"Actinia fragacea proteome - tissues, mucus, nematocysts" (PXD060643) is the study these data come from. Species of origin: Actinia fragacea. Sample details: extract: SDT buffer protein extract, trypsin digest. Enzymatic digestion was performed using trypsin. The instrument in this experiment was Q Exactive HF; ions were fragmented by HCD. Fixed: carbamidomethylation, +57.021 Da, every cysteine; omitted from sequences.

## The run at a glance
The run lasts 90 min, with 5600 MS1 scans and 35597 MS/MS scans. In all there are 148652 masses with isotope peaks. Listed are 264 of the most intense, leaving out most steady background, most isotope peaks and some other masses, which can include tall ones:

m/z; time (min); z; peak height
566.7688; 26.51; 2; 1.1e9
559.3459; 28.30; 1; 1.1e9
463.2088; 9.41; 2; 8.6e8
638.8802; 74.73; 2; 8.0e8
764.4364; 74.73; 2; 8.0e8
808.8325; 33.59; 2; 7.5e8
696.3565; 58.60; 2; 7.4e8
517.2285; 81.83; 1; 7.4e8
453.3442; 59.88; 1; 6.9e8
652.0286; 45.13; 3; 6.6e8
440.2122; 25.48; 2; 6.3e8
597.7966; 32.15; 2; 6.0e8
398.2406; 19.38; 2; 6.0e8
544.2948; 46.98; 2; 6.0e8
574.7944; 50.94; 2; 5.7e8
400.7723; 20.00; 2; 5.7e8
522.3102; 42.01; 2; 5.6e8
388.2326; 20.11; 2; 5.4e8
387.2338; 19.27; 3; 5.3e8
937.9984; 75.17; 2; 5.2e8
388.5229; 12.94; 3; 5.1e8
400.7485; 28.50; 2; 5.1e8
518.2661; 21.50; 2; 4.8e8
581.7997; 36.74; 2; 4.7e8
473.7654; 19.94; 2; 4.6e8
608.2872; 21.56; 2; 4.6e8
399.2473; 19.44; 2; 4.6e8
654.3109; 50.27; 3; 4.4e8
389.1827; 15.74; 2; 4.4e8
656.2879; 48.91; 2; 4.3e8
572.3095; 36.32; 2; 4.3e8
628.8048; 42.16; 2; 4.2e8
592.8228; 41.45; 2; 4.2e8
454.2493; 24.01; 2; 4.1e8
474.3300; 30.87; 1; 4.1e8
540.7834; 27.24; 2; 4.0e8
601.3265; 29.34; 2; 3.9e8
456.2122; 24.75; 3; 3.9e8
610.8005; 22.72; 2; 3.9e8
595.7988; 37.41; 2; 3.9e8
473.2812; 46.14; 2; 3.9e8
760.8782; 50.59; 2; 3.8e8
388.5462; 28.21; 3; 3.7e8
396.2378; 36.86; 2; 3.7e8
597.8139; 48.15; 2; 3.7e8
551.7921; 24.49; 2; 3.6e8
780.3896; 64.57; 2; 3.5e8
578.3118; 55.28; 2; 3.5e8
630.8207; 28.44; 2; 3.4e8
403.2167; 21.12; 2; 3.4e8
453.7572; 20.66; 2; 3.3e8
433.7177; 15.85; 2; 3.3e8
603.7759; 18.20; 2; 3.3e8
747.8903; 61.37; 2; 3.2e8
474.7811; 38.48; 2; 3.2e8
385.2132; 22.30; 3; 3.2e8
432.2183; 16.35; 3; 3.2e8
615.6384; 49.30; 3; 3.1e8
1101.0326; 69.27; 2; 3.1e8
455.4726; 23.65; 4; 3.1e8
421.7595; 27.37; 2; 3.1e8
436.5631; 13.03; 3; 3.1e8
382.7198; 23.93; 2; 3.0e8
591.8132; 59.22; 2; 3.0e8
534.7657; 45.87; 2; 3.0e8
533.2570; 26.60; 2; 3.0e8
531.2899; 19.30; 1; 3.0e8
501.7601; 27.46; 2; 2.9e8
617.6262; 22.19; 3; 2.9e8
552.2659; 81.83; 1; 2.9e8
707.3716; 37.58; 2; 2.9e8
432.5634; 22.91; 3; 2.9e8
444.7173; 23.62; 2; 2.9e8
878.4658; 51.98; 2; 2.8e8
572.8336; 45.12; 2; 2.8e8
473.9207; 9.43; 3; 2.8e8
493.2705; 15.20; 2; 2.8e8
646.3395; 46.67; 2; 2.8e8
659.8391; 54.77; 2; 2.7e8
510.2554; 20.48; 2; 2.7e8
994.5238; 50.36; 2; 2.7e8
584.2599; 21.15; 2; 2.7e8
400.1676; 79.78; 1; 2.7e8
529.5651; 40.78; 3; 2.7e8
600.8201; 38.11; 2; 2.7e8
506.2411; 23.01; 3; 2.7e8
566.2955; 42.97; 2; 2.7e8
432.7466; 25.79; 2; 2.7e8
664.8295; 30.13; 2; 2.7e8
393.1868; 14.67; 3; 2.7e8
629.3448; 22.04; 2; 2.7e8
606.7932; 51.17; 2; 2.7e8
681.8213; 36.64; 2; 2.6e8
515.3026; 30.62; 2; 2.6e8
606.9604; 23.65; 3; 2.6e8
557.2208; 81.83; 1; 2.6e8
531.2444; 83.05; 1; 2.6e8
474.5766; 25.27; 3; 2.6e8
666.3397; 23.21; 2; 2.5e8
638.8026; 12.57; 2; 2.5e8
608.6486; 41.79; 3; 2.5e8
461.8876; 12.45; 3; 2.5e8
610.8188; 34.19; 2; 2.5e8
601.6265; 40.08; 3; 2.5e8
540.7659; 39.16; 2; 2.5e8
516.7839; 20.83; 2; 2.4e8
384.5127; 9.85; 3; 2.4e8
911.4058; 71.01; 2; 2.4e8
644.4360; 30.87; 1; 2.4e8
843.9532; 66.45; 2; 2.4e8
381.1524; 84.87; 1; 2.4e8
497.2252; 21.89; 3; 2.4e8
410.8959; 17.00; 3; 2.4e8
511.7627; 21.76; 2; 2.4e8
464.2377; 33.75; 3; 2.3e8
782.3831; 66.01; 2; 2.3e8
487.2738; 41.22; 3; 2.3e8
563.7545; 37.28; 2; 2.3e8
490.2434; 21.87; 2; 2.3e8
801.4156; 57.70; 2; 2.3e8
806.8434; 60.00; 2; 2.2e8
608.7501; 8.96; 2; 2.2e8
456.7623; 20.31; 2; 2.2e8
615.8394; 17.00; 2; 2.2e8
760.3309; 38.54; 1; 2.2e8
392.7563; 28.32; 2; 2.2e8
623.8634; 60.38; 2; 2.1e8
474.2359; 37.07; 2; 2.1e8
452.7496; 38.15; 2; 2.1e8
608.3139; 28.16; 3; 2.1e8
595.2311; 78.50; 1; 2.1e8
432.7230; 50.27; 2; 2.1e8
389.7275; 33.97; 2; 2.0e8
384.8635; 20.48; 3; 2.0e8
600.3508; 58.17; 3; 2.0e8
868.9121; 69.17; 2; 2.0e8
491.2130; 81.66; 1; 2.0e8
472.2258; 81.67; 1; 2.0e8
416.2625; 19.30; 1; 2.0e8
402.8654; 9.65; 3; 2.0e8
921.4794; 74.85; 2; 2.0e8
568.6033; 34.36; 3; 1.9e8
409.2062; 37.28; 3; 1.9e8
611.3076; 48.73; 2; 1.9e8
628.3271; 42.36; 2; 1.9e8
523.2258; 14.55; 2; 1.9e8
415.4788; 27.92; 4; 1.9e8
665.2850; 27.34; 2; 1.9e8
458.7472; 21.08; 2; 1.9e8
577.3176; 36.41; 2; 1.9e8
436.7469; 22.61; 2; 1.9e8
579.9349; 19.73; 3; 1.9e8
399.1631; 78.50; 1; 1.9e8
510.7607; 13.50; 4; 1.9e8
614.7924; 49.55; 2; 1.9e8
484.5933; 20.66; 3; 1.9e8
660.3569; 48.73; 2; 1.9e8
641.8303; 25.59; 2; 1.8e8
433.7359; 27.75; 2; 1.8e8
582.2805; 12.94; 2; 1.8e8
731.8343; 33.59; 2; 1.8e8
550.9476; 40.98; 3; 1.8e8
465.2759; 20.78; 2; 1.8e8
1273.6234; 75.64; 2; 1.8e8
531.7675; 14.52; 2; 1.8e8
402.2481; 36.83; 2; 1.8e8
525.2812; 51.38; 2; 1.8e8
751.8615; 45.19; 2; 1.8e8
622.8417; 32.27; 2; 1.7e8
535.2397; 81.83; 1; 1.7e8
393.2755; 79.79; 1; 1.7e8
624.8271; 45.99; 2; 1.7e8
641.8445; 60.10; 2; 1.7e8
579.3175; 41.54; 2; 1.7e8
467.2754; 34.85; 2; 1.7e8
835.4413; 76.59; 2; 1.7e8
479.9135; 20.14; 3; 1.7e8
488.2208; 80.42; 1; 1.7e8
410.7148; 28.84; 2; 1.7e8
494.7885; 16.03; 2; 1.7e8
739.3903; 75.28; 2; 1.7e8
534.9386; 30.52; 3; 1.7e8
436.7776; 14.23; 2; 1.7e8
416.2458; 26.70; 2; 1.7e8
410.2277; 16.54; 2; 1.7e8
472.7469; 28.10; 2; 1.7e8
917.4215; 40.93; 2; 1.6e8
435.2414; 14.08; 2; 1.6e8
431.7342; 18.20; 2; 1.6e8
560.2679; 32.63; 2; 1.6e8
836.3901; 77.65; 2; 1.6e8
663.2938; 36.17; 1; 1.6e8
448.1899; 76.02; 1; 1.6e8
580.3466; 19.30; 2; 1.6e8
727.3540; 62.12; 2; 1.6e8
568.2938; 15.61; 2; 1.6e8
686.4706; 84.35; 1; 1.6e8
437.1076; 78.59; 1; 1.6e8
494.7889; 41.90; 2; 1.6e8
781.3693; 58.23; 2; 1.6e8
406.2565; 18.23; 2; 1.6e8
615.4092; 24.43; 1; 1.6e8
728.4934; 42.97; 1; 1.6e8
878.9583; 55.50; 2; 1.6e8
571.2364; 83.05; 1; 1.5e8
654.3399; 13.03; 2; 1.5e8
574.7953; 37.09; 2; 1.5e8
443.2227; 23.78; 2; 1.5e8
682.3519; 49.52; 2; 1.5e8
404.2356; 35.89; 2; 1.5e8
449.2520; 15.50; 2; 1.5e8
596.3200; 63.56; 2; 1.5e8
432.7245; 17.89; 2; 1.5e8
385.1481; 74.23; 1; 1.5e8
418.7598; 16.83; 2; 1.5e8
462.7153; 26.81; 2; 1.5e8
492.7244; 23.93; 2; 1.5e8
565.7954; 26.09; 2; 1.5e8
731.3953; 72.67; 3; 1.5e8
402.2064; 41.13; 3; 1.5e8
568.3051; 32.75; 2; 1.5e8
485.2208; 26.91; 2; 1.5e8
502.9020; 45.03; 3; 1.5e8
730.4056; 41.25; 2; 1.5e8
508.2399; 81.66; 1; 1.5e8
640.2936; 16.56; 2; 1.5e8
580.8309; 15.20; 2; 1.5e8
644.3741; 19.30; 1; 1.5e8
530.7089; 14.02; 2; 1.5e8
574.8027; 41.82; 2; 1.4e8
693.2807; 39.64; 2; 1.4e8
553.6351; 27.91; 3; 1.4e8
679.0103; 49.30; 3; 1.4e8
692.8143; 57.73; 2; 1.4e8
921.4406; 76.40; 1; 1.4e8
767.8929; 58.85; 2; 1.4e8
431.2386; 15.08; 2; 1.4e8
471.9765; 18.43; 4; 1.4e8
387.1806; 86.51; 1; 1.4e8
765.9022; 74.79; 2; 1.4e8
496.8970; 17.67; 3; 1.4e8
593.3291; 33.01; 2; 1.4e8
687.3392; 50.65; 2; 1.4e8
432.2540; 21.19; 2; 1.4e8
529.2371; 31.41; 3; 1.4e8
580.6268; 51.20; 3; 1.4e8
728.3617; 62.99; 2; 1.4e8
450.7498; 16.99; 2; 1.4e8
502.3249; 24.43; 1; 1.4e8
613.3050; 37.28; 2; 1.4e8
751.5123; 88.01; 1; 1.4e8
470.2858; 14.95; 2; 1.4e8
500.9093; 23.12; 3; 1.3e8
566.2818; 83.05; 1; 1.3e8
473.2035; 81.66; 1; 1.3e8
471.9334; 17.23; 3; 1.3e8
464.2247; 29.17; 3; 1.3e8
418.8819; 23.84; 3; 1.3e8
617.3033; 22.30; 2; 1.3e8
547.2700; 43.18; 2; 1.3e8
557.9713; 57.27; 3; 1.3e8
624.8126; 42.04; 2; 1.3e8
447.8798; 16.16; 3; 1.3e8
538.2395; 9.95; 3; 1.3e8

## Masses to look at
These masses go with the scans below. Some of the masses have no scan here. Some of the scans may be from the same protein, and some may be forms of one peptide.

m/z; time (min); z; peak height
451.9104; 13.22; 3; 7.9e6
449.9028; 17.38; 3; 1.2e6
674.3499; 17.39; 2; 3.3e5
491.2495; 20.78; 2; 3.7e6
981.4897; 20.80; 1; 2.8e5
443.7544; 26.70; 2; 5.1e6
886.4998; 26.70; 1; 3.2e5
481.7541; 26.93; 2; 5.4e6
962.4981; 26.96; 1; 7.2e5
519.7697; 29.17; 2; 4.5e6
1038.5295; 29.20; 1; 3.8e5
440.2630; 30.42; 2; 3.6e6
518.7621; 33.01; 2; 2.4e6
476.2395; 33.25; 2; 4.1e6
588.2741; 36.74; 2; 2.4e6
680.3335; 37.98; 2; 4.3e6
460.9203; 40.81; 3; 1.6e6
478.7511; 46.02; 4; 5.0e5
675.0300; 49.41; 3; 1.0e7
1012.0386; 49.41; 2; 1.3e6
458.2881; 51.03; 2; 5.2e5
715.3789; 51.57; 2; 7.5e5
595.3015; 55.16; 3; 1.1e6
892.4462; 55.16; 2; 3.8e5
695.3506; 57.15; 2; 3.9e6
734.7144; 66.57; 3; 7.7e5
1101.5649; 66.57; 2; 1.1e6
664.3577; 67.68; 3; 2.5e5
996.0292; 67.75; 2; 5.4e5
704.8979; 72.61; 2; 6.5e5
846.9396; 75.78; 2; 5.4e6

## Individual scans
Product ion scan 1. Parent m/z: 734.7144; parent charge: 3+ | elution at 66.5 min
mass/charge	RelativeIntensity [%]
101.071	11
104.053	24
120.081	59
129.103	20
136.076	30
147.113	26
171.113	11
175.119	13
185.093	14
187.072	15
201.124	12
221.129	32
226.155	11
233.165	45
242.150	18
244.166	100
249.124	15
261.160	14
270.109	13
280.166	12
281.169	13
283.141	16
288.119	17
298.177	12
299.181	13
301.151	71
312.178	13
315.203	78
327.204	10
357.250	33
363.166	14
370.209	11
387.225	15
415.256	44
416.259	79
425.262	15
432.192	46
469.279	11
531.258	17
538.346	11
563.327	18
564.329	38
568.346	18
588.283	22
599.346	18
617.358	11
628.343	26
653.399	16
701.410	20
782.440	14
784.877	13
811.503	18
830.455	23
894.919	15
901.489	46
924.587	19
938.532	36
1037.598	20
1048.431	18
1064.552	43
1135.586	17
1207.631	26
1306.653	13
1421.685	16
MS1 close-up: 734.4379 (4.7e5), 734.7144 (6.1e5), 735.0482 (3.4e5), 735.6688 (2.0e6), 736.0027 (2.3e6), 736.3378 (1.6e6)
Ions assigned: imm Q at 101.07, imm M at 104.05, imm F at 120.08, y1-H2O at 129.10, y1 at 147.11, a2 at 221.13, y2-H2O at 226.16, y2 at 244.17, b2 at 249.12, internal QVV at 327.20, y3 at 357.25, b3 at 363.17, internal LQQ at 370.21, internal VLQQ at 469.28, y7 at 811.50, y8 at 924.59, b9 at 1048.43
Best hit: TFNVDNNNEMVLQQVVIPK - 90%
Protein: CD109 antigen (LOC116299474, A0A6P8I7L3, Actinia tenebrosa)

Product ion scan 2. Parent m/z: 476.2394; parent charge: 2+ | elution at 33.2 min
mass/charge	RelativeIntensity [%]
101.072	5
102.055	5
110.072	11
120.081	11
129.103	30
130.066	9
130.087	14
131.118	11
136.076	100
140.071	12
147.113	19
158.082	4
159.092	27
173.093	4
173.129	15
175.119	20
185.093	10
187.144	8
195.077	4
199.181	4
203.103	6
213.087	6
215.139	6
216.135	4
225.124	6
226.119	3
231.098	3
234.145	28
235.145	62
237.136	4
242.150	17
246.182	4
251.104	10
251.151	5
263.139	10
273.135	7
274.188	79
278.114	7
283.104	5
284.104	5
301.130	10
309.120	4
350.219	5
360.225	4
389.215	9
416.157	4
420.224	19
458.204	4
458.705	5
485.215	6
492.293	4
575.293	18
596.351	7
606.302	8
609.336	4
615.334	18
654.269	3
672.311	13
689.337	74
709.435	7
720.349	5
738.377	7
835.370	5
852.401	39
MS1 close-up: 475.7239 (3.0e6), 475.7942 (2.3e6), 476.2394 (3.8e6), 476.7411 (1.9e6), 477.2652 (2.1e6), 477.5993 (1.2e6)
Ions assigned: imm Y at 136.08, imm W at 159.09, y1 at 175.12, a2 at 235.15, b2 at 263.14, internal NW-CO at 273.14, y2 at 274.19, internal YN at 278.11, internal NW at 301.13, y3 at 389.22, internal NWD at 416.16, y4 at 575.29, y5-NH3 at 672.31, y5 at 689.34, y6-NH3 at 835.37, y6 at 852.40
Best hit: VYNWDVR - 99%
Protein: Prefoldin subunit 3 (LOC116286305, A0A6P8H7D5, Actinia tenebrosa)

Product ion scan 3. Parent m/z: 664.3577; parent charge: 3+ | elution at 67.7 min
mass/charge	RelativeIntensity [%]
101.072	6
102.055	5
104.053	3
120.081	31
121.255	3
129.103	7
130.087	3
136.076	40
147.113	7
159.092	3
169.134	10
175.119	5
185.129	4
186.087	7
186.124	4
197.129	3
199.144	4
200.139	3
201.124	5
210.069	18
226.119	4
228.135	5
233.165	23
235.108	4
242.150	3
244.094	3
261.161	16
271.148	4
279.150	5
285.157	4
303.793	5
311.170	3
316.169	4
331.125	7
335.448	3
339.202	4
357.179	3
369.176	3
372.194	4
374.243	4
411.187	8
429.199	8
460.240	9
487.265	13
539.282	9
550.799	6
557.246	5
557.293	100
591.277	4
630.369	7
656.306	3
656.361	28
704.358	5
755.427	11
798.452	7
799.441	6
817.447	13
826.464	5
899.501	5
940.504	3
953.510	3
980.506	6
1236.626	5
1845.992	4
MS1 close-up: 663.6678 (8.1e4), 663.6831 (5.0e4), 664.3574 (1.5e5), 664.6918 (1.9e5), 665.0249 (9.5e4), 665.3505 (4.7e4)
Ions assigned: imm Q at 101.07, imm E at 102.06, imm F at 120.08, y1-H2O at 129.10, y1-NH3 at 130.09, imm Y at 136.08, y1 at 147.11, internal VP-CO at 169.13, internal AN at 186.09, internal VP at 197.13, internal VV at 199.14, internal LS at 201.12, a2 at 233.17, internal YA at 235.11, internal QL at 242.15, internal DQ at 244.09, b2 at 261.16, y5(2+) at 279.15, internal NAV at 285.16, internal SDQ at 331.13, internal DQL at 357.18, b3 at 374.24, internal PPSE at 411.19, y4 at 460.24, y5-H2O at 539.28, y5 at 557.29, y6 at 656.36, b6 at 704.36, y7 at 755.43, b7-H2O at 799.44, b7 at 817.45, y8 at 826.46, y9 at 940.50, b8 at 980.51, b11 at 1236.63
Best hit: FLLSDQLYANAVVPPSEK - 99%
Protein: Prefoldin subunit 3 (LOC116286305, A0A6P8H7D5, Actinia tenebrosa)

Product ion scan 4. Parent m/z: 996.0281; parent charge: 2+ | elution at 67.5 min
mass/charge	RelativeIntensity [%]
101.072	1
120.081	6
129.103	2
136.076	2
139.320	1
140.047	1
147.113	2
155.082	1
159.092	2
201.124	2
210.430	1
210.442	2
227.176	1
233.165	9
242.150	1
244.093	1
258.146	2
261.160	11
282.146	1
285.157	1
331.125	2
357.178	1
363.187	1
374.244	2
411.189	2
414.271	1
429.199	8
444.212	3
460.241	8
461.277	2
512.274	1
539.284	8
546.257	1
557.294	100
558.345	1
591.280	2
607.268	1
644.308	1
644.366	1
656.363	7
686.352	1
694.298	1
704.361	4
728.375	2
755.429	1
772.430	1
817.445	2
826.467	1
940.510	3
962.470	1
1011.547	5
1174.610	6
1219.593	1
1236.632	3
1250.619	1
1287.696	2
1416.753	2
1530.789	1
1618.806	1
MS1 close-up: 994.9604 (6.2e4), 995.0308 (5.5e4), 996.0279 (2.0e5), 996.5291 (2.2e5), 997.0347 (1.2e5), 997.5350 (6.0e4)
The same neutral mass as scan 3, at another charge and at about the same time. Shared peaks include that scan's b11, y1, y4, y5, y6, y7, y8 and y9.
Ions assigned: imm Q at 101.07, imm F at 120.08, y1-H2O at 129.10, imm Y at 136.08, y1 at 147.11, internal LS at 201.12, internal LL at 227.18, a2 at 233.17, internal QL at 242.15, internal DQ at 244.09, y2-H2O at 258.15, b2 at 261.16, internal PPS at 282.15, internal NAV at 285.16, internal SDQ at 331.13, internal DQL at 357.18, y3 at 363.19, b3 at 374.24, internal PPSE at 411.19, internal LSDQ at 444.21, y4 at 460.24, b4 at 461.28, y5-H2O at 539.28, y5 at 557.29, y6 at 656.36, b6-H2O at 686.35, b6 at 704.36, y7 at 755.43, b7 at 817.45, y8 at 826.47, y9 at 940.51, y10 at 1011.55, y11 at 1174.61, b11-NH3 at 1219.59, b11 at 1236.63, y12 at 1287.70, b13-H2O at 1416.75, y14 at 1530.79
Best hit: FLLSDQLYANAVVPPSEK - 99%
Protein: Prefoldin subunit 3 (LOC116286305, A0A6P8H7D5, Actinia tenebrosa)

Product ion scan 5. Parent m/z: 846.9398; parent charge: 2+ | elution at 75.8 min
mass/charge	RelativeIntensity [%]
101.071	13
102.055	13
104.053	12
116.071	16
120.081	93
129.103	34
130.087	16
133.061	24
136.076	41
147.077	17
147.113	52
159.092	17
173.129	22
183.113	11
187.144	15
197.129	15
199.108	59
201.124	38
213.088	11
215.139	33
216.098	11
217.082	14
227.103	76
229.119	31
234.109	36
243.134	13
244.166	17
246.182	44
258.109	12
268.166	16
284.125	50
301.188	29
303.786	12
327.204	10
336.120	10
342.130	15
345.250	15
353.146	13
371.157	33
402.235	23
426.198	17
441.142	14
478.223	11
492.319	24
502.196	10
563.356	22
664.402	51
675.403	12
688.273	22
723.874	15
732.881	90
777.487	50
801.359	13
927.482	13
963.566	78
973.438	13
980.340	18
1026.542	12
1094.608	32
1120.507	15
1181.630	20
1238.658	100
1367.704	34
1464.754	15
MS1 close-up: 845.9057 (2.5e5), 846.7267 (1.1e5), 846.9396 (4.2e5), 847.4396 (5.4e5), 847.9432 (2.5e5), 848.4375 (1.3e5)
Ions assigned: imm E at 102.06, imm M at 104.05, imm F at 120.08, y1-H2O at 129.10, y1-NH3 at 130.09, y1 at 147.11, imm W at 159.09, internal LT-CO at 187.14, internal LT-H2O at 197.13, internal PE-CO at 199.11, a2 at 201.12, internal DP at 213.09, internal LT at 215.14, internal PE at 227.10, b2 at 229.12, y2 at 246.18, internal PEG at 284.13, internal DPE at 342.13, y3 at 345.25, internal PEGS at 371.16, y4 at 492.32, internal PEGSM at 502.20, y5 at 563.36, y6 at 664.40, internal PEGSMW at 688.27, y13-H2O(2+) at 723.87, y13(2+) at 732.88, y7 at 777.49, y8 at 963.57, y9 at 1094.61, y10 at 1181.63, y11 at 1238.66, y12 at 1367.70, y13 at 1464.75
Best hit: IDPEGSMWLTAFVVK - 99%
Protein: CD109 antigen (LOC116299474, A0A6P8I7L3, Actinia tenebrosa)

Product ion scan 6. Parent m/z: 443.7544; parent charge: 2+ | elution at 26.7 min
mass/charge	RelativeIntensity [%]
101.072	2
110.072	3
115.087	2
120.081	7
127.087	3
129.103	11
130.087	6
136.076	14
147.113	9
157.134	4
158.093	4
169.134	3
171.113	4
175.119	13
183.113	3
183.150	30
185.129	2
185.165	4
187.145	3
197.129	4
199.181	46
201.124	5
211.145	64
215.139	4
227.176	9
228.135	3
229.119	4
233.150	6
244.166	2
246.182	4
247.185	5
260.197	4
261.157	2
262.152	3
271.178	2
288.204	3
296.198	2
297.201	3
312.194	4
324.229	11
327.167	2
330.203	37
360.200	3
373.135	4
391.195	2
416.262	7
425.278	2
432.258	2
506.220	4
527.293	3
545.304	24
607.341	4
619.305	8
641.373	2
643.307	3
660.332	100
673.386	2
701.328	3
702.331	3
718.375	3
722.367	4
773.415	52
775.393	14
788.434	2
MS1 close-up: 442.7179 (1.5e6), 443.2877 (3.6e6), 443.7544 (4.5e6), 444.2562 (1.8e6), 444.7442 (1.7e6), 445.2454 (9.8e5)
Ions assigned: imm Q at 101.07, y1-NH3 at 158.09, y1 at 175.12, a2 at 199.18, internal LD-CO at 201.12, b2 at 227.18, internal LD at 229.12, y2-NH3 at 271.18, y2 at 288.20, internal DEQ at 373.14, y3 at 416.26, y4-H2O at 527.29, y4 at 545.30, y5-NH3 at 643.31, y5 at 660.33, y6 at 773.42
Best hit: ILDEQLR - 98%
Protein: Prefoldin subunit 3 (LOC116286305, A0A6P8H7D5, Actinia tenebrosa)

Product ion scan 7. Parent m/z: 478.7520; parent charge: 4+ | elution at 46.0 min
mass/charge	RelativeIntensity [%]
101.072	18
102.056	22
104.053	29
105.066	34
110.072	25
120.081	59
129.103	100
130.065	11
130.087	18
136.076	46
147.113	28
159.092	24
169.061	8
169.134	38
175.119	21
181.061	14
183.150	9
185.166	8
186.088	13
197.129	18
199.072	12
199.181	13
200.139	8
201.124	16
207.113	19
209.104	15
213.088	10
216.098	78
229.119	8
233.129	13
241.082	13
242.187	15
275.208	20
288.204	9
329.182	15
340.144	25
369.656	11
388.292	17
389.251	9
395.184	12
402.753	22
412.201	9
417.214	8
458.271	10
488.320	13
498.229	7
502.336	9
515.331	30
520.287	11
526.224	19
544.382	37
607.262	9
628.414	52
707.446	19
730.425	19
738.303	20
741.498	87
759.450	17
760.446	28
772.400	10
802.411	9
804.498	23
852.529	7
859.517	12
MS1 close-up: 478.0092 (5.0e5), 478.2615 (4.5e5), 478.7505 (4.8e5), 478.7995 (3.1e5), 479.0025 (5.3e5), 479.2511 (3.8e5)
Ions assigned: imm Q at 101.07, imm E at 102.06, imm M at 104.05, imm H at 110.07, y1-H2O at 129.10, y1-NH3 at 130.09, imm Y at 136.08, y1 at 147.11, imm W at 159.09, y2 at 275.21, b3 at 340.14, b6(2+) at 369.66, y3 at 388.29, internal AHW at 395.18, y7(2+) at 402.75, internal PYGV at 417.21, y8-H2O(2+) at 458.27, a4 at 498.23, b4 at 526.22, y5 at 544.38, y6 at 707.45, b6 at 738.30, y7 at 804.50
Best hit: MAHWPDLQEPYGVIKK - 99%
Protein: CD109 antigen (LOC116299474, A0A6P8I7L3, Actinia tenebrosa)

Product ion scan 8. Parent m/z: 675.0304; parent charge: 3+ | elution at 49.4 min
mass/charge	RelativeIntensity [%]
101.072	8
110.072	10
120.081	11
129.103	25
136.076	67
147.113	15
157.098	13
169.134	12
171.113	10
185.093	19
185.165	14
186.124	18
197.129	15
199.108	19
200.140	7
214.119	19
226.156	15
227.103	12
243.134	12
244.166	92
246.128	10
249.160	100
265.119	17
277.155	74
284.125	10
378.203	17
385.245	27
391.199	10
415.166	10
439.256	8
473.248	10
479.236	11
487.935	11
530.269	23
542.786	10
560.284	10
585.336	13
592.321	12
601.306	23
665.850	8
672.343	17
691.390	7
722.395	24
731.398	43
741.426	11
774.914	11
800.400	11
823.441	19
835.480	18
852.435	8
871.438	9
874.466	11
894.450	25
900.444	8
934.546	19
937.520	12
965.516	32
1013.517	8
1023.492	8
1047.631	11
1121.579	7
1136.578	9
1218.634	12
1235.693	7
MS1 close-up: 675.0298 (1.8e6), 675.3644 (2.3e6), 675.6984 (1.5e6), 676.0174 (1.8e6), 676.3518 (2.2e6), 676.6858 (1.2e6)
Ions assigned: imm Q at 101.07, imm H at 110.07, y1-H2O at 129.10, imm Y at 136.08, y1 at 147.11, internal PS-CO at 157.10, internal VP-CO at 169.13, internal TP-CO at 171.11, internal PS at 185.09, internal VP at 197.13, internal TP at 199.11, y2-H2O at 226.16, internal PE at 227.10, y2 at 244.17, a2 at 249.16, internal YT at 265.12, b2 at 277.16, internal PEG at 284.13, b3 at 378.20, internal PEGM at 415.17, internal HNQV at 479.24, y5 at 585.34, y6 at 722.40, y13(2+) at 731.40, y14(2+) at 774.91, y15(2+) at 823.44, y7 at 835.48, y8 at 934.55, y9 at 1047.63, y11 at 1235.69
Best hit: IYTPSPEGMIVIHNQVPK - 99%
Protein: CD109 antigen (LOC116299474, A0A6P8I7L3, Actinia tenebrosa)

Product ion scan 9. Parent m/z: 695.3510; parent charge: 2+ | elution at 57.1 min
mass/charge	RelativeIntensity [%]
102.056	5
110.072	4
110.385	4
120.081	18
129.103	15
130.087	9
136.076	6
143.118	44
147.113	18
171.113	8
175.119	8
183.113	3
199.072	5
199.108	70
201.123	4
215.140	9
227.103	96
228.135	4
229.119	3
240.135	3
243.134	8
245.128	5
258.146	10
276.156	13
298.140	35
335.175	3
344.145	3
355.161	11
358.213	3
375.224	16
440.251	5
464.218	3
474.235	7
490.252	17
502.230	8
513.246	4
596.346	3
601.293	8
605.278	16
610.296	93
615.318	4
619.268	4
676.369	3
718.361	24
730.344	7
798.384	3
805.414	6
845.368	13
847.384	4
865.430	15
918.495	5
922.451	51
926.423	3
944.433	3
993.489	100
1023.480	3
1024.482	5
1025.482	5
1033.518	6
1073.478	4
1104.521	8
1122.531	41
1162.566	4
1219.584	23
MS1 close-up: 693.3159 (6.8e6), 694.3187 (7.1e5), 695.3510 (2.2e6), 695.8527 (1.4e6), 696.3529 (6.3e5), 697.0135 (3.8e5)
Ions assigned: imm E at 102.06, imm F at 120.08, y1-H2O at 129.10, y1-NH3 at 130.09, a2 at 143.12, y1 at 147.11, b2 at 171.11, internal PE-CO at 199.11, internal LD-CO at 201.12, internal PE at 227.10, internal LD at 229.12, y2-H2O at 258.15, y2 at 276.16, internal PEA at 298.14, internal LDD at 344.15, internal PEAG at 355.16, y3 at 375.22, y4 at 490.25, internal PEAGF at 502.23, y11-H2O(2+) at 601.29, y5 at 605.28, y11(2+) at 610.30, internal PEAGFL at 615.32, y6 at 718.36, y7 at 865.43, y8 at 922.45, y9 at 993.49, y10-H2O at 1104.52, y10 at 1122.53, y11 at 1219.58
Best hit: GIPEAGFLDDVEK - 99%
Protein: Prefoldin subunit 3 (LOC116286305, A0A6P8H7D5, Actinia tenebrosa)

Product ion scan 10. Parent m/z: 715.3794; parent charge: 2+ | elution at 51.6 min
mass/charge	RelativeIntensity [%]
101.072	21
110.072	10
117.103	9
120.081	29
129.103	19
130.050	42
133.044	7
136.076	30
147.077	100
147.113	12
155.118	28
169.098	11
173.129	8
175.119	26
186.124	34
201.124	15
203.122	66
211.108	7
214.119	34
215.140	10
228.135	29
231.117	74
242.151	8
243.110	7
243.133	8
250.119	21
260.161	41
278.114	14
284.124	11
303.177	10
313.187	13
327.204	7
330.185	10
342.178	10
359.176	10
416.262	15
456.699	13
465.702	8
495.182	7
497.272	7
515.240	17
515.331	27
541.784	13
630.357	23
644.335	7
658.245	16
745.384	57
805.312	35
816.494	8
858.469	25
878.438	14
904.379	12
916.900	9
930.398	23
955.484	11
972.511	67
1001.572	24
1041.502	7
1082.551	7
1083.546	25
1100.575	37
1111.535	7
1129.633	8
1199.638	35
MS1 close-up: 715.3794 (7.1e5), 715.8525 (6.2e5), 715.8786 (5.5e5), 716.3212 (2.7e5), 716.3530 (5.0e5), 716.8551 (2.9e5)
Ions assigned: imm Q at 101.07, y1 at 175.12, a2 at 203.12, b2 at 231.12, y2 at 303.18, b3 at 330.19, internal VQN at 342.18, internal MVQ at 359.18, y3 at 416.26, y4 at 515.33, y9-H2O(2+) at 541.78, y5 at 630.36, y6 at 745.38, y7 at 858.47, y8-NH3 at 955.48, y8 at 972.51, y9-H2O at 1082.55, y9-NH3 at 1083.55, y9 at 1100.58, y10 at 1199.64
Best hit: VMVQNIDDVLQR - 99%
Protein: Vesicle-trafficking protein SEC22b (LOC116308260, A0A6P8JDB1, Actinia tenebrosa)

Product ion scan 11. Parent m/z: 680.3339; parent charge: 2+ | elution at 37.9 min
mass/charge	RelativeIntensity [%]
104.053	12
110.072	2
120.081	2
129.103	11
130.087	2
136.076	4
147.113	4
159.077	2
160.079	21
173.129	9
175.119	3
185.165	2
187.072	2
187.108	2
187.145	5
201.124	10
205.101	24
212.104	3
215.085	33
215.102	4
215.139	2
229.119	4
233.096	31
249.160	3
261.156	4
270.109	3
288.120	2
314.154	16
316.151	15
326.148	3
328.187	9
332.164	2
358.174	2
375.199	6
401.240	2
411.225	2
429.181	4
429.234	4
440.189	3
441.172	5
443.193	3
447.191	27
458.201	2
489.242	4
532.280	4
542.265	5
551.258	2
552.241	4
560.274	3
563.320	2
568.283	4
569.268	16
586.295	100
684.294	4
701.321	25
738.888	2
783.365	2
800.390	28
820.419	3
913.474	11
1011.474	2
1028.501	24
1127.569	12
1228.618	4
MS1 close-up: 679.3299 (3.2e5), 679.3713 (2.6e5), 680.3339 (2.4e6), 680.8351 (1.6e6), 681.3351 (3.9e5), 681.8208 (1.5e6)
Ions assigned: imm M at 104.05, y1-H2O at 129.10, y1-NH3 at 130.09, y1 at 147.11, internal TV-CO at 173.13, internal VD-CO at 187.11, internal TV at 201.12, a2 at 205.10, internal PN at 212.10, b2-H2O at 215.09, internal VD at 215.10, internal DI at 229.12, b2 at 233.10, y2 at 261.16, b3-H2O at 314.15, internal TVD at 316.15, internal PNN at 326.15, internal VDI at 328.19, b3 at 332.16, y3-NH3 at 358.17, y3 at 375.20, b4-H2O at 429.18, internal TVDI at 429.23, internal PNNN at 440.19, internal DPNN at 441.17, b4 at 447.19, y4 at 489.24, a5 at 532.28, b5-H2O at 542.27, b5 at 560.27, y5-NH3 at 569.27, y5 at 586.30, y6-NH3 at 684.29, y6 at 701.32, y7-NH3 at 783.37, y7 at 800.39, y8 at 913.47, y9-NH3 at 1011.47, y9 at 1028.50, y10 at 1127.57, y11 at 1228.62
Best hit: MTVDIVDPNNNK - 99%
Protein: CD109 antigen (LOC116299474, A0A6P8I7L3, Actinia tenebrosa)

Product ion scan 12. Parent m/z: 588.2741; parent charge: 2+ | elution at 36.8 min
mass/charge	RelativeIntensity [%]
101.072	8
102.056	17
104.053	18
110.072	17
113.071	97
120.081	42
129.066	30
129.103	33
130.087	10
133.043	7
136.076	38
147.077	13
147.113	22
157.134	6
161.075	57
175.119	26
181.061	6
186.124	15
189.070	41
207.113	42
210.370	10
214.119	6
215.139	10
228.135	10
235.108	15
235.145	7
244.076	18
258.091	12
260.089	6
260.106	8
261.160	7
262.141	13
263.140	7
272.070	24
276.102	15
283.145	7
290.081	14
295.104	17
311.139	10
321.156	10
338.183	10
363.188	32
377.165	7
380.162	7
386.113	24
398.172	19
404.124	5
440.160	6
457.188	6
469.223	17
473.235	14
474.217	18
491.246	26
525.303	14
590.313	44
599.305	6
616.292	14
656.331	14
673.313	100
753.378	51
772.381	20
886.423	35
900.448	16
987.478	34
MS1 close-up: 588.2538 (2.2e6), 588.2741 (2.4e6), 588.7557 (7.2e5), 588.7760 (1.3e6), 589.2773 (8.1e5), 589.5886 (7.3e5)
Ions assigned: imm Q at 101.07, imm M at 104.05, imm F at 120.08, y1-H2O at 129.10, y1-NH3 at 130.09, imm Y at 136.08, y1 at 147.11, a2 at 161.08, b2 at 189.07, b3-H2O at 258.09, y2 at 262.14, b3 at 276.10, y3 at 363.19, internal SFY-H2O at 380.16, internal SFY at 398.17, y4-H2O at 473.24, y4-NH3 at 474.22, y4 at 491.25, y5 at 590.31, y6 at 753.38, y7 at 900.45, y8 at 987.48
Best hit: GMSFYVQTDK - 99%
Protein: CD109 antigen (LOC116299474, A0A6P8I7L3, Actinia tenebrosa)
Likely co-fragmented peptide: ECNVGFMYR, charge 2, m/z 588.25; its peaks: y1 at 175.12, b2 at 290.08, y2 at 338.18, b3 at 404.12, y3 at 469.22, y4 at 616.29, y5 at 673.31, y6 at 772.38, y7 at 886.42

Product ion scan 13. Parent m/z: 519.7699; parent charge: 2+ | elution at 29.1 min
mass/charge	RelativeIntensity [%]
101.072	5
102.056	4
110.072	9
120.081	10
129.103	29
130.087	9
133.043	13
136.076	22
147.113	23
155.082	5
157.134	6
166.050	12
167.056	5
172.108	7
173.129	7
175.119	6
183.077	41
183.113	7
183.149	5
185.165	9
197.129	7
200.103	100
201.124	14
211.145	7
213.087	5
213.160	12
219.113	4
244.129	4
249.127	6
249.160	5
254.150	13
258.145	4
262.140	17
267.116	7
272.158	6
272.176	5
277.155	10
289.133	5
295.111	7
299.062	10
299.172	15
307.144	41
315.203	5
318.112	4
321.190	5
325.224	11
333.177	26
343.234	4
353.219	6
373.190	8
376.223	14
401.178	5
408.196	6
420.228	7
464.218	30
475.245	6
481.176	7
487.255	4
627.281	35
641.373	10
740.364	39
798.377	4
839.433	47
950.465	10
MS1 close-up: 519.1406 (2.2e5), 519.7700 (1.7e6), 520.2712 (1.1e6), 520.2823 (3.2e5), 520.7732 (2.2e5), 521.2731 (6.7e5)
Ions assigned: imm Q at 101.07, y1-H2O at 129.10, y1-NH3 at 130.09, imm Y at 136.08, y1 at 147.11, a2 at 172.11, b2-NH3 at 183.08, internal VL-CO at 185.17, b2 at 200.10, internal VL at 213.16, y2-H2O at 244.13, internal LY-CO at 249.16, y2 at 262.14, internal YM-CO at 267.12, internal LY at 277.16, internal YM at 295.11, b3 at 299.17, internal MAD at 318.11, y3 at 333.18, internal VLY at 376.22, internal LYM at 408.20, y4 at 464.22, y8-H2O(2+) at 475.25, internal YMAD at 481.18, y5 at 627.28, y6 at 740.36, y7 at 839.43, y8-NH3 at 950.47
Best hit: AQVLYMADK - 99%
Protein: CD109 antigen (LOC116299474, A0A6P8I7L3, Actinia tenebrosa)

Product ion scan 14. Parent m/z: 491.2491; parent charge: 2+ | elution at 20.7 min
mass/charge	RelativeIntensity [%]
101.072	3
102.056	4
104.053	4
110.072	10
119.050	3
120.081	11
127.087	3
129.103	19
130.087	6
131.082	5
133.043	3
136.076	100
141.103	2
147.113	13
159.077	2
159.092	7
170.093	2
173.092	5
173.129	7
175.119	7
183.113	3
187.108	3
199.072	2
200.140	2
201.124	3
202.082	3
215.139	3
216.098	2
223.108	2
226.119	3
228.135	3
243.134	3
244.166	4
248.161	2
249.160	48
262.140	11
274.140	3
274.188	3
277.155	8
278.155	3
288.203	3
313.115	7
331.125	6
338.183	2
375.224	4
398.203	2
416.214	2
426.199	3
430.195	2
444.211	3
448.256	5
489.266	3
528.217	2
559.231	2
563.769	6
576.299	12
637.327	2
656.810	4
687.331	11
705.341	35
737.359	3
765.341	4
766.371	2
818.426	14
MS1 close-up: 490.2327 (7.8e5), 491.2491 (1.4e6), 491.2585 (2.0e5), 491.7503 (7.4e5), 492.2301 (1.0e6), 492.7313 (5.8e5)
Ions assigned: imm E at 102.06, y1-H2O at 129.10, y1-NH3 at 130.09, imm Y at 136.08, y1 at 147.11, internal NL-CO at 200.14, internal SN at 202.08, internal LE-CO at 215.14, internal NL at 228.14, internal LE at 243.13, a2 at 249.16, y2 at 262.14, b2 at 277.16, internal ESN-H2O at 313.12, internal ESN at 331.13, y3 at 375.22, internal SNLD at 430.20, internal LESN at 444.21, y4 at 489.27, y5 at 576.30, y6-H2O at 687.33, y6 at 705.34, y7 at 818.43
Best hit: YLESNLDK - 99%
Protein: CD109 antigen (LOC116299474, A0A6P8I7L3, Actinia tenebrosa)

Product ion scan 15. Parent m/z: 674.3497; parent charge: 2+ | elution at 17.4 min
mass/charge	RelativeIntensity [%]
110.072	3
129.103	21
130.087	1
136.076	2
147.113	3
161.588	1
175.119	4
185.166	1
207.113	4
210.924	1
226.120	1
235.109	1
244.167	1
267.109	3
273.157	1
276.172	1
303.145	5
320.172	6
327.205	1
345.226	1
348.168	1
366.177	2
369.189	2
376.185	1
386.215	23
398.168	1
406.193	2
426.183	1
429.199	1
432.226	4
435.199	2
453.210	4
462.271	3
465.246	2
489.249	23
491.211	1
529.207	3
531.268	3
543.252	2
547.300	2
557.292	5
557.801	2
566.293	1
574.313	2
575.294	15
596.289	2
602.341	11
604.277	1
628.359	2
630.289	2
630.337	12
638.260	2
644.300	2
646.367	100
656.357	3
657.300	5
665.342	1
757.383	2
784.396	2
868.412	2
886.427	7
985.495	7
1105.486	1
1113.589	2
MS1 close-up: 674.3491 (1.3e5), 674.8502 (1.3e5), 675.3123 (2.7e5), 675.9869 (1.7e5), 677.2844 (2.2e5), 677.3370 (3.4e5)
Ions assigned: imm H at 110.07, y1-H2O at 129.10, y1-NH3 at 130.09, y1 at 147.11, a2 at 207.11, b2 at 235.11, y4 at 406.19, y8-NH3(2+) at 435.20, b4 at 462.27, y5 at 543.25, y6 at 644.30, p-H2O(2+) at 665.34, y7 at 757.38, y8-H2O at 868.41, y8 at 886.43, y9 at 985.50, y10 at 1113.59
Best hit: SFKVELTHSGDK - 90%
Protein: CD109 antigen (LOC116299474, A0A6P8I7L3, Actinia tenebrosa)

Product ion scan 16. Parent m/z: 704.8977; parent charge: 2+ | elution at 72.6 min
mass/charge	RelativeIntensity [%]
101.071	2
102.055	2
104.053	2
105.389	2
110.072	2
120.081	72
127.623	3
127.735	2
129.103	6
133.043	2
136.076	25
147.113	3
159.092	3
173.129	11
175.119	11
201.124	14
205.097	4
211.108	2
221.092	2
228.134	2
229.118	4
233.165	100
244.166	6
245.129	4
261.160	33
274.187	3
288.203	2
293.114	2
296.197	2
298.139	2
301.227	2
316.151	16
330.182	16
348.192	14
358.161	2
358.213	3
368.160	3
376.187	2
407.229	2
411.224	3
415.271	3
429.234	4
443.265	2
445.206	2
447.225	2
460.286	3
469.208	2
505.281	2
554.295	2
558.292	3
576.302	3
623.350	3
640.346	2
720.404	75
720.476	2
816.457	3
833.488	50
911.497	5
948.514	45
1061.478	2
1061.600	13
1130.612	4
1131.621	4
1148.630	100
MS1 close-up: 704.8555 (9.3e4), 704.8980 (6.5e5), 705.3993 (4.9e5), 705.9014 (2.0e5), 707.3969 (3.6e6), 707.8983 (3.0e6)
Ions assigned: imm F at 120.08, imm Y at 136.08, internal IS-CO at 173.13, y1 at 175.12, internal IS at 201.12, internal LD at 229.12, a2 at 233.17, b2 at 261.16, y2 at 274.19, internal SLD-H2O at 298.14, internal SLD at 316.15, b3-H2O at 330.18, b3 at 348.19, internal ISLD at 429.23, b4-H2O at 443.27, internal PYSV at 447.23, y4 at 460.29, b5-H2O at 558.29, b5 at 576.30, y5 at 623.35, y6 at 720.40, y7-NH3 at 816.46, y7 at 833.49, y8 at 948.51, y9 at 1061.60, y10-H2O at 1130.61, y10-H2O M+1 at 1131.62, y10 at 1148.63
Best hit: FISLDLPYSVVR - 99%
Protein: CD109 antigen (LOC116299474, A0A6P8I7L3, Actinia tenebrosa)

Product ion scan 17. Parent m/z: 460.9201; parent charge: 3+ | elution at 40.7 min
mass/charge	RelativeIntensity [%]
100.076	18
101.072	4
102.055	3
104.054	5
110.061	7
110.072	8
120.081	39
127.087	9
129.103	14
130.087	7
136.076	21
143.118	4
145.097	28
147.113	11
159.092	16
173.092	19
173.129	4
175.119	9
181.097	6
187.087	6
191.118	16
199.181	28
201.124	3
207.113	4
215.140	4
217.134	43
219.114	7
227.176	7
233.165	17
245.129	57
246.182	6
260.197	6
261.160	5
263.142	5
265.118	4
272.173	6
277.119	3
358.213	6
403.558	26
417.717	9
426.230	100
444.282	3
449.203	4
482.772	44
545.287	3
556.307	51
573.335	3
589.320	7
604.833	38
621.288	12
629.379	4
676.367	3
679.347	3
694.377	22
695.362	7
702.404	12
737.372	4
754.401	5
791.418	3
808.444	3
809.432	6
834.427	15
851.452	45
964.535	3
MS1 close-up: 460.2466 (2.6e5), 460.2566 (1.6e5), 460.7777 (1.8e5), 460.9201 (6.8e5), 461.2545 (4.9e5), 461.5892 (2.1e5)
Ions assigned: imm F at 120.08, imm Y at 136.08, a2 at 145.10, b2 at 173.09, y1 at 175.12, internal PF-CO at 217.13, internal FI-CO at 233.17, internal PF at 245.13, internal FI at 261.16, y2 at 272.17, internal PFI at 358.21, y9(3+) at 403.56, y6-NH3(2+) at 417.72, y6(2+) at 426.23, y7(2+) at 482.77, y8(2+) at 556.31, y9(2+) at 604.83, y5-NH3 at 737.37, y5 at 754.40, y6-NH3 at 834.43, y6 at 851.45, y7 at 964.54
Best hit: ATPFIPYYRPR - 99%
Protein: CD109 antigen (LOC116299474, A0A6P8I7L3, Actinia tenebrosa)

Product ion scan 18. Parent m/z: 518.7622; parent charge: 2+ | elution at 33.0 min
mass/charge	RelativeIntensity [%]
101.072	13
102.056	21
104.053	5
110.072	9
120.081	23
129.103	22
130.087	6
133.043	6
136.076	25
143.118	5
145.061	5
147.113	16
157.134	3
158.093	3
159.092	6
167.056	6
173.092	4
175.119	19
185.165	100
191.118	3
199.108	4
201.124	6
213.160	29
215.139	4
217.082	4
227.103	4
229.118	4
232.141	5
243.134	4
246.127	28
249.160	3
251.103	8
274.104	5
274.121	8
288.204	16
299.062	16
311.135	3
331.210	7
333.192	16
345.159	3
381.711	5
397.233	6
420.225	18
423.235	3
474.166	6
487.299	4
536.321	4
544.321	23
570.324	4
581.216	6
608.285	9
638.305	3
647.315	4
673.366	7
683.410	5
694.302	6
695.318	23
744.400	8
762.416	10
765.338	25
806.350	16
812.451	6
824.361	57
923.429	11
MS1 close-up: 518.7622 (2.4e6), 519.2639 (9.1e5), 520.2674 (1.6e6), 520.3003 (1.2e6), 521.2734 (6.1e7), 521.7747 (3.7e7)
Ions assigned: imm E at 102.06, imm M at 104.05, y1-H2O at 129.10, y1-NH3 at 130.09, internal SG at 145.06, y1 at 147.11, imm W at 159.09, a2 at 185.17, internal VE-CO at 201.12, b2 at 213.16, internal ES at 217.08, internal VE at 229.12, internal ESG at 274.10, internal SW at 274.12, y2 at 333.19, y3 at 420.23, y5 at 608.29, y6 at 695.32, y7-H2O at 806.35, y7 at 824.36, y8 at 923.43
Best hit: LVESGMSWK - 99%
Protein: CD109 antigen (LOC116299474, A0A6P8I7L3, Actinia tenebrosa)

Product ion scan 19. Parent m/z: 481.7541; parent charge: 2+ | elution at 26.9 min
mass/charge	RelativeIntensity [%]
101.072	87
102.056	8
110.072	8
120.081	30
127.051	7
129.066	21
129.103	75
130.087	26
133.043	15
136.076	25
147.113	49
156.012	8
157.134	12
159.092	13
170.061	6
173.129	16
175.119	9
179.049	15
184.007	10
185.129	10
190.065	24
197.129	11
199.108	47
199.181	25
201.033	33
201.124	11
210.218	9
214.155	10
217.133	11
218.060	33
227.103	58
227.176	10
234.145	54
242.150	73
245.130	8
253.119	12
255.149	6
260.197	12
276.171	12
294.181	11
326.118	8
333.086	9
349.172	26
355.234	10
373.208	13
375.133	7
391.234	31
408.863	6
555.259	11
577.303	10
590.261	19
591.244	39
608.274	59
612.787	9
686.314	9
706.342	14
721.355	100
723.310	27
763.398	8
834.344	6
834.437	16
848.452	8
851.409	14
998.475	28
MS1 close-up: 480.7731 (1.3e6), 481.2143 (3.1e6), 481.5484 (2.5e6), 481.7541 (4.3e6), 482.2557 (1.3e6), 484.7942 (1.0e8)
Ions assigned: a2 at 101.07, b2 at 129.07, y1-H2O at 129.10, y1-NH3 at 130.09, y1 at 147.11, internal AI-CO at 157.13, internal AI at 185.13, internal IL-CO at 199.18, a3 at 214.16, internal IL at 227.18, y2 at 234.15, b3 at 242.15, y3 at 349.17, b4 at 355.23, internal QMD at 375.13, y5-H2O at 590.26, y5-NH3 at 591.24, y5 at 608.27, y6 at 721.36, y7 at 834.44
Best hit: GAILQMDSK - 99%
Protein: CD109 antigen (LOC116299474, A0A6P8I7L3, Actinia tenebrosa)
Likely co-fragmented peptide: GCPEFKDGCPFK, charge 3, m/z 481.21; its peaks: b2 at 218.06, y2 at 294.18, y3 at 391.23, y6 at 723.31, b7 at 834.34, y7 at 851.41, y8 at 998.48

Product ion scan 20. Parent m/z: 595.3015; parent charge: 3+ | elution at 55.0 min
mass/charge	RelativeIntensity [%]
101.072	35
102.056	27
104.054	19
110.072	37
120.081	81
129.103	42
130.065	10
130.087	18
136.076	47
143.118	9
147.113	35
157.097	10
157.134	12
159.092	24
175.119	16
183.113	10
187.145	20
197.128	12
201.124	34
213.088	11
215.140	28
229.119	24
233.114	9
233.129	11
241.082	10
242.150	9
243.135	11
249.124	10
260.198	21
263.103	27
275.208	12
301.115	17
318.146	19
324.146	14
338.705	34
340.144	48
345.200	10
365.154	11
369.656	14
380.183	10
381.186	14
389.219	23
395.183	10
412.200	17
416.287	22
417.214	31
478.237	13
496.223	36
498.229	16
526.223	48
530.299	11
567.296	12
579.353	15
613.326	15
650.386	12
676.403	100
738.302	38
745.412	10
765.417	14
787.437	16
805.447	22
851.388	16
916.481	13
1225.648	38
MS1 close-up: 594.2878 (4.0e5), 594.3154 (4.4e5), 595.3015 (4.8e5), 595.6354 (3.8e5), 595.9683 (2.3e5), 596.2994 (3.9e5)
Compared with scan 7, this peptide measures about 128.10 Da lighter. Shared peaks include that scan's b3, b4, b6, b6(2+) and y1. Moved by the same mass, divided by the ion's charge: scan 7's y3 to 260.20 (y2 here), y5 to 416.29 (y4 here), y6 to 579.35 (y5 here), y7 to 676.40 (y6 here), y7(2+) to 338.71 (y6(2+) here).
Ions assigned: imm Q at 101.07, imm E at 102.06, imm M at 104.05, imm H at 110.07, y1-H2O at 129.10, y1-NH3 at 130.09, imm Y at 136.08, y1 at 147.11, internal GV at 157.10, imm W at 159.09, internal DL-CO at 201.12, internal PD at 213.09, internal DL at 229.12, internal LQ at 242.15, y2 at 260.20, internal PYG at 318.15, internal HW at 324.15, y6(2+) at 338.71, b3 at 340.14, b6(2+) at 369.66, internal AHW at 395.18, y4 at 416.29, internal PYGV at 417.21, a4 at 498.23, b4 at 526.22, internal PYGVI at 530.30, y5 at 579.35, y6 at 676.40, b6 at 738.30, y7-H2O at 787.44, y7 at 805.45, b7 at 851.39, y8-NH3 at 916.48
Best hit: MAHWPDLQEPYGVIK - 99%
Protein: CD109 antigen (LOC116299474, A0A6P8I7L3, Actinia tenebrosa)

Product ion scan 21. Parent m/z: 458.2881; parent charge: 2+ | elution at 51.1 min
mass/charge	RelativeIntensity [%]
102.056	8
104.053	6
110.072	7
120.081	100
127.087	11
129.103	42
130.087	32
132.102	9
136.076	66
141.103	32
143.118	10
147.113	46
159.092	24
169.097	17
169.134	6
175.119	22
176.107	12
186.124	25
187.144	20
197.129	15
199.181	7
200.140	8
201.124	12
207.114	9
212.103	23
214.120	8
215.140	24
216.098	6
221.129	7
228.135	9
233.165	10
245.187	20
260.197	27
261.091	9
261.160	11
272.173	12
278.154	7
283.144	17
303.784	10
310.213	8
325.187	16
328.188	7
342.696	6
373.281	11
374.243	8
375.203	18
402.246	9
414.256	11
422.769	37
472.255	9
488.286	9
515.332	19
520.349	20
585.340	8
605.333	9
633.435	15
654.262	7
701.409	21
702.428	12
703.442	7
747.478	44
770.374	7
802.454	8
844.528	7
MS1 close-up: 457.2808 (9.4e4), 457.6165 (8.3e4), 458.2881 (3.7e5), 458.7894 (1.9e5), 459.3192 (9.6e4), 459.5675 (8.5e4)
Ions assigned: imm F at 120.08, y1-H2O at 129.10, y1-NH3 at 130.09, a2 at 141.10, y1 at 147.11, b2 at 169.10, y2 at 260.20, b3 at 283.14, internal PNI at 325.19, y3 at 373.28, y6(2+) at 374.24, internal NIF at 375.20, y7-NH3(2+) at 414.26, y7(2+) at 422.77, internal PNIF at 472.26, internal NIFI at 488.29, y4 at 520.35, internal PNIFI at 585.34, y5 at 633.44, y6 at 747.48, y7 at 844.53
Best hit: APNIFILK - 99%
Protein: CD109 antigen (LOC116299474, A0A6P8I7L3, Actinia tenebrosa)

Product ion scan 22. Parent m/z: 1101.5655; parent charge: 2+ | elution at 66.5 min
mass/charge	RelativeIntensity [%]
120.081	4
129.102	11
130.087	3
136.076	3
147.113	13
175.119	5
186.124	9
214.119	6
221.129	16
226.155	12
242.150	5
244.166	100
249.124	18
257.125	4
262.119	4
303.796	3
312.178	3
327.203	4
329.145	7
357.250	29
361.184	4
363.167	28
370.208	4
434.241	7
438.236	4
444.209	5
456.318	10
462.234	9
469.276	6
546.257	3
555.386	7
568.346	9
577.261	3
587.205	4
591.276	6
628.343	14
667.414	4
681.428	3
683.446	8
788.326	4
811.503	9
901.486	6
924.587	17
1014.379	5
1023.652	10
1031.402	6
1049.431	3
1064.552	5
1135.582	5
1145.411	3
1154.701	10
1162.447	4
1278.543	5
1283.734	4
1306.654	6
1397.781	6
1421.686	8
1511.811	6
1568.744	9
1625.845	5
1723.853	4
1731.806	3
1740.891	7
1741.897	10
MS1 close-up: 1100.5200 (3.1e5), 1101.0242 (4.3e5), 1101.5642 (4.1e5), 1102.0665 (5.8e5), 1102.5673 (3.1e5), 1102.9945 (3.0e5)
The same neutral mass as scan 1, in a different charge state and at about the same time. Shared peaks include scan 1's b2, b3, y1, y2, y3, y7 and y8.
Ions assigned: imm F at 120.08, y1-H2O at 129.10, y1-NH3 at 130.09, y1 at 147.11, internal NV-CO at 186.12, internal NV at 214.12, a2 at 221.13, y2-H2O at 226.16, internal LQ at 242.15, y2 at 244.17, b2 at 249.12, internal QQ at 257.13, internal FN at 262.12, internal QVV at 327.20, internal NVD at 329.15, y3 at 357.25, internal FNV at 361.18, b3 at 363.17, internal LQQ at 370.21, a4 at 434.24, y4 at 456.32, b4 at 462.23, internal VLQQ at 469.28, y5 at 555.39, b5 at 577.26, y6 at 683.45, b7-NH3 at 788.33, y7 at 811.50, y8 at 924.59, y9 at 1023.65, b9-NH3 at 1031.40, y10 at 1154.70, b10-NH3 at 1162.45, b11 at 1278.54, y11 at 1283.73, y12 at 1397.78, y13 at 1511.81, y15-NH3 at 1723.85, y15 at 1740.89, y15 M+1 at 1741.90
Best hit: TFNVDNNNEMVLQQVVIPK - 99%
Protein: CD109 antigen (LOC116299474, A0A6P8I7L3, Actinia tenebrosa)

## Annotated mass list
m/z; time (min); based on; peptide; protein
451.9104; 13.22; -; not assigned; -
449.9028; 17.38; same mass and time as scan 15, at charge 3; SFKVELTHSGDK; CD109 antigen (A0A6P8I7L3)
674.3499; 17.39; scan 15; SFKVELTHSGDK; CD109 antigen (A0A6P8I7L3)
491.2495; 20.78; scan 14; YLESNLDK; CD109 antigen (A0A6P8I7L3)
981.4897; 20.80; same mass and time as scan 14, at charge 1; YLESNLDK; CD109 antigen (A0A6P8I7L3)
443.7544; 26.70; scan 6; ILDEQLR; Prefoldin subunit 3 (A0A6P8H7D5)
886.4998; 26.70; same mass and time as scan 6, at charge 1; ILDEQLR; Prefoldin subunit 3 (A0A6P8H7D5)
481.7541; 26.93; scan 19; GAILQMDSK; CD109 antigen (A0A6P8I7L3)
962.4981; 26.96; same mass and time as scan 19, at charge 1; GAILQMDSK; CD109 antigen (A0A6P8I7L3)
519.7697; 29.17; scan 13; AQVLYMADK; CD109 antigen (A0A6P8I7L3)
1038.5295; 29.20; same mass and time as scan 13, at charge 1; AQVLYMADK; CD109 antigen (A0A6P8I7L3)
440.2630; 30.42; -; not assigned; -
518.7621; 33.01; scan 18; LVESGMSWK; CD109 antigen (A0A6P8I7L3)
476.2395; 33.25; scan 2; VYNWDVR; Prefoldin subunit 3 (A0A6P8H7D5)
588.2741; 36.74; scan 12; GMSFYVQTDK; CD109 antigen (A0A6P8I7L3)
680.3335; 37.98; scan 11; MTVDIVDPNNNK; CD109 antigen (A0A6P8I7L3)
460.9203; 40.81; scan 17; ATPFIPYYRPR; CD109 antigen (A0A6P8I7L3)
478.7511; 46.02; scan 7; MAHWPDLQEPYGVIKK; CD109 antigen (A0A6P8I7L3)
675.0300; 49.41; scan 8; IYTPSPEGMIVIHNQVPK; CD109 antigen (A0A6P8I7L3)
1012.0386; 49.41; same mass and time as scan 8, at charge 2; IYTPSPEGMIVIHNQVPK; CD109 antigen (A0A6P8I7L3)
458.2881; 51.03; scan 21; APNIFILK; CD109 antigen (A0A6P8I7L3)
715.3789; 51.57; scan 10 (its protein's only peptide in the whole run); VMVQNIDDVLQR; Vesicle-trafficking protein SEC22b (A0A6P8JDB1) (rests on one peptide)
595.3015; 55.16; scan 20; MAHWPDLQEPYGVIK; CD109 antigen (A0A6P8I7L3)
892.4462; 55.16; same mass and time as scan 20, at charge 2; MAHWPDLQEPYGVIK; CD109 antigen (A0A6P8I7L3)
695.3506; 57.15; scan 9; GIPEAGFLDDVEK; Prefoldin subunit 3 (A0A6P8H7D5)
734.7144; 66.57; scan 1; TFNVDNNNEMVLQQVVIPK; CD109 antigen (A0A6P8I7L3)
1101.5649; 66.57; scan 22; TFNVDNNNEMVLQQVVIPK; CD109 antigen (A0A6P8I7L3)
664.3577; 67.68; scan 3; FLLSDQLYANAVVPPSEK; Prefoldin subunit 3 (A0A6P8H7D5)
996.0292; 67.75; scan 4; FLLSDQLYANAVVPPSEK; Prefoldin subunit 3 (A0A6P8H7D5)
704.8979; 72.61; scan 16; FISLDLPYSVVR; CD109 antigen (A0A6P8I7L3)
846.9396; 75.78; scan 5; IDPEGSMWLTAFVVK; CD109 antigen (A0A6P8I7L3)

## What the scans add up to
- Scans 1, 5, 7, 8, 11, 12, 13, 14, 15, 16, 17, 18, 19, 20, 21 and 22: 15 peptides of CD109 antigen (LOC116299474, A0A6P8I7L3, Actinia tenebrosa). These scans cover residues 124-133, 160-187, 402-419, 491-499, 771-782, 955-962, 1005-1019, 1102-1109, 1128-1136, 1164-1174, 1240-1251, 1256-1274 and 1423-1431 of its 1492 residues.
- Scans 2, 3, 4, 6 and 9: 4 peptides of Prefoldin subunit 3 (LOC116286305, A0A6P8H7D5, Actinia tenebrosa). These scans cover residues 33-45, 61-67, 112-129 and 186-192 of its 201 residues.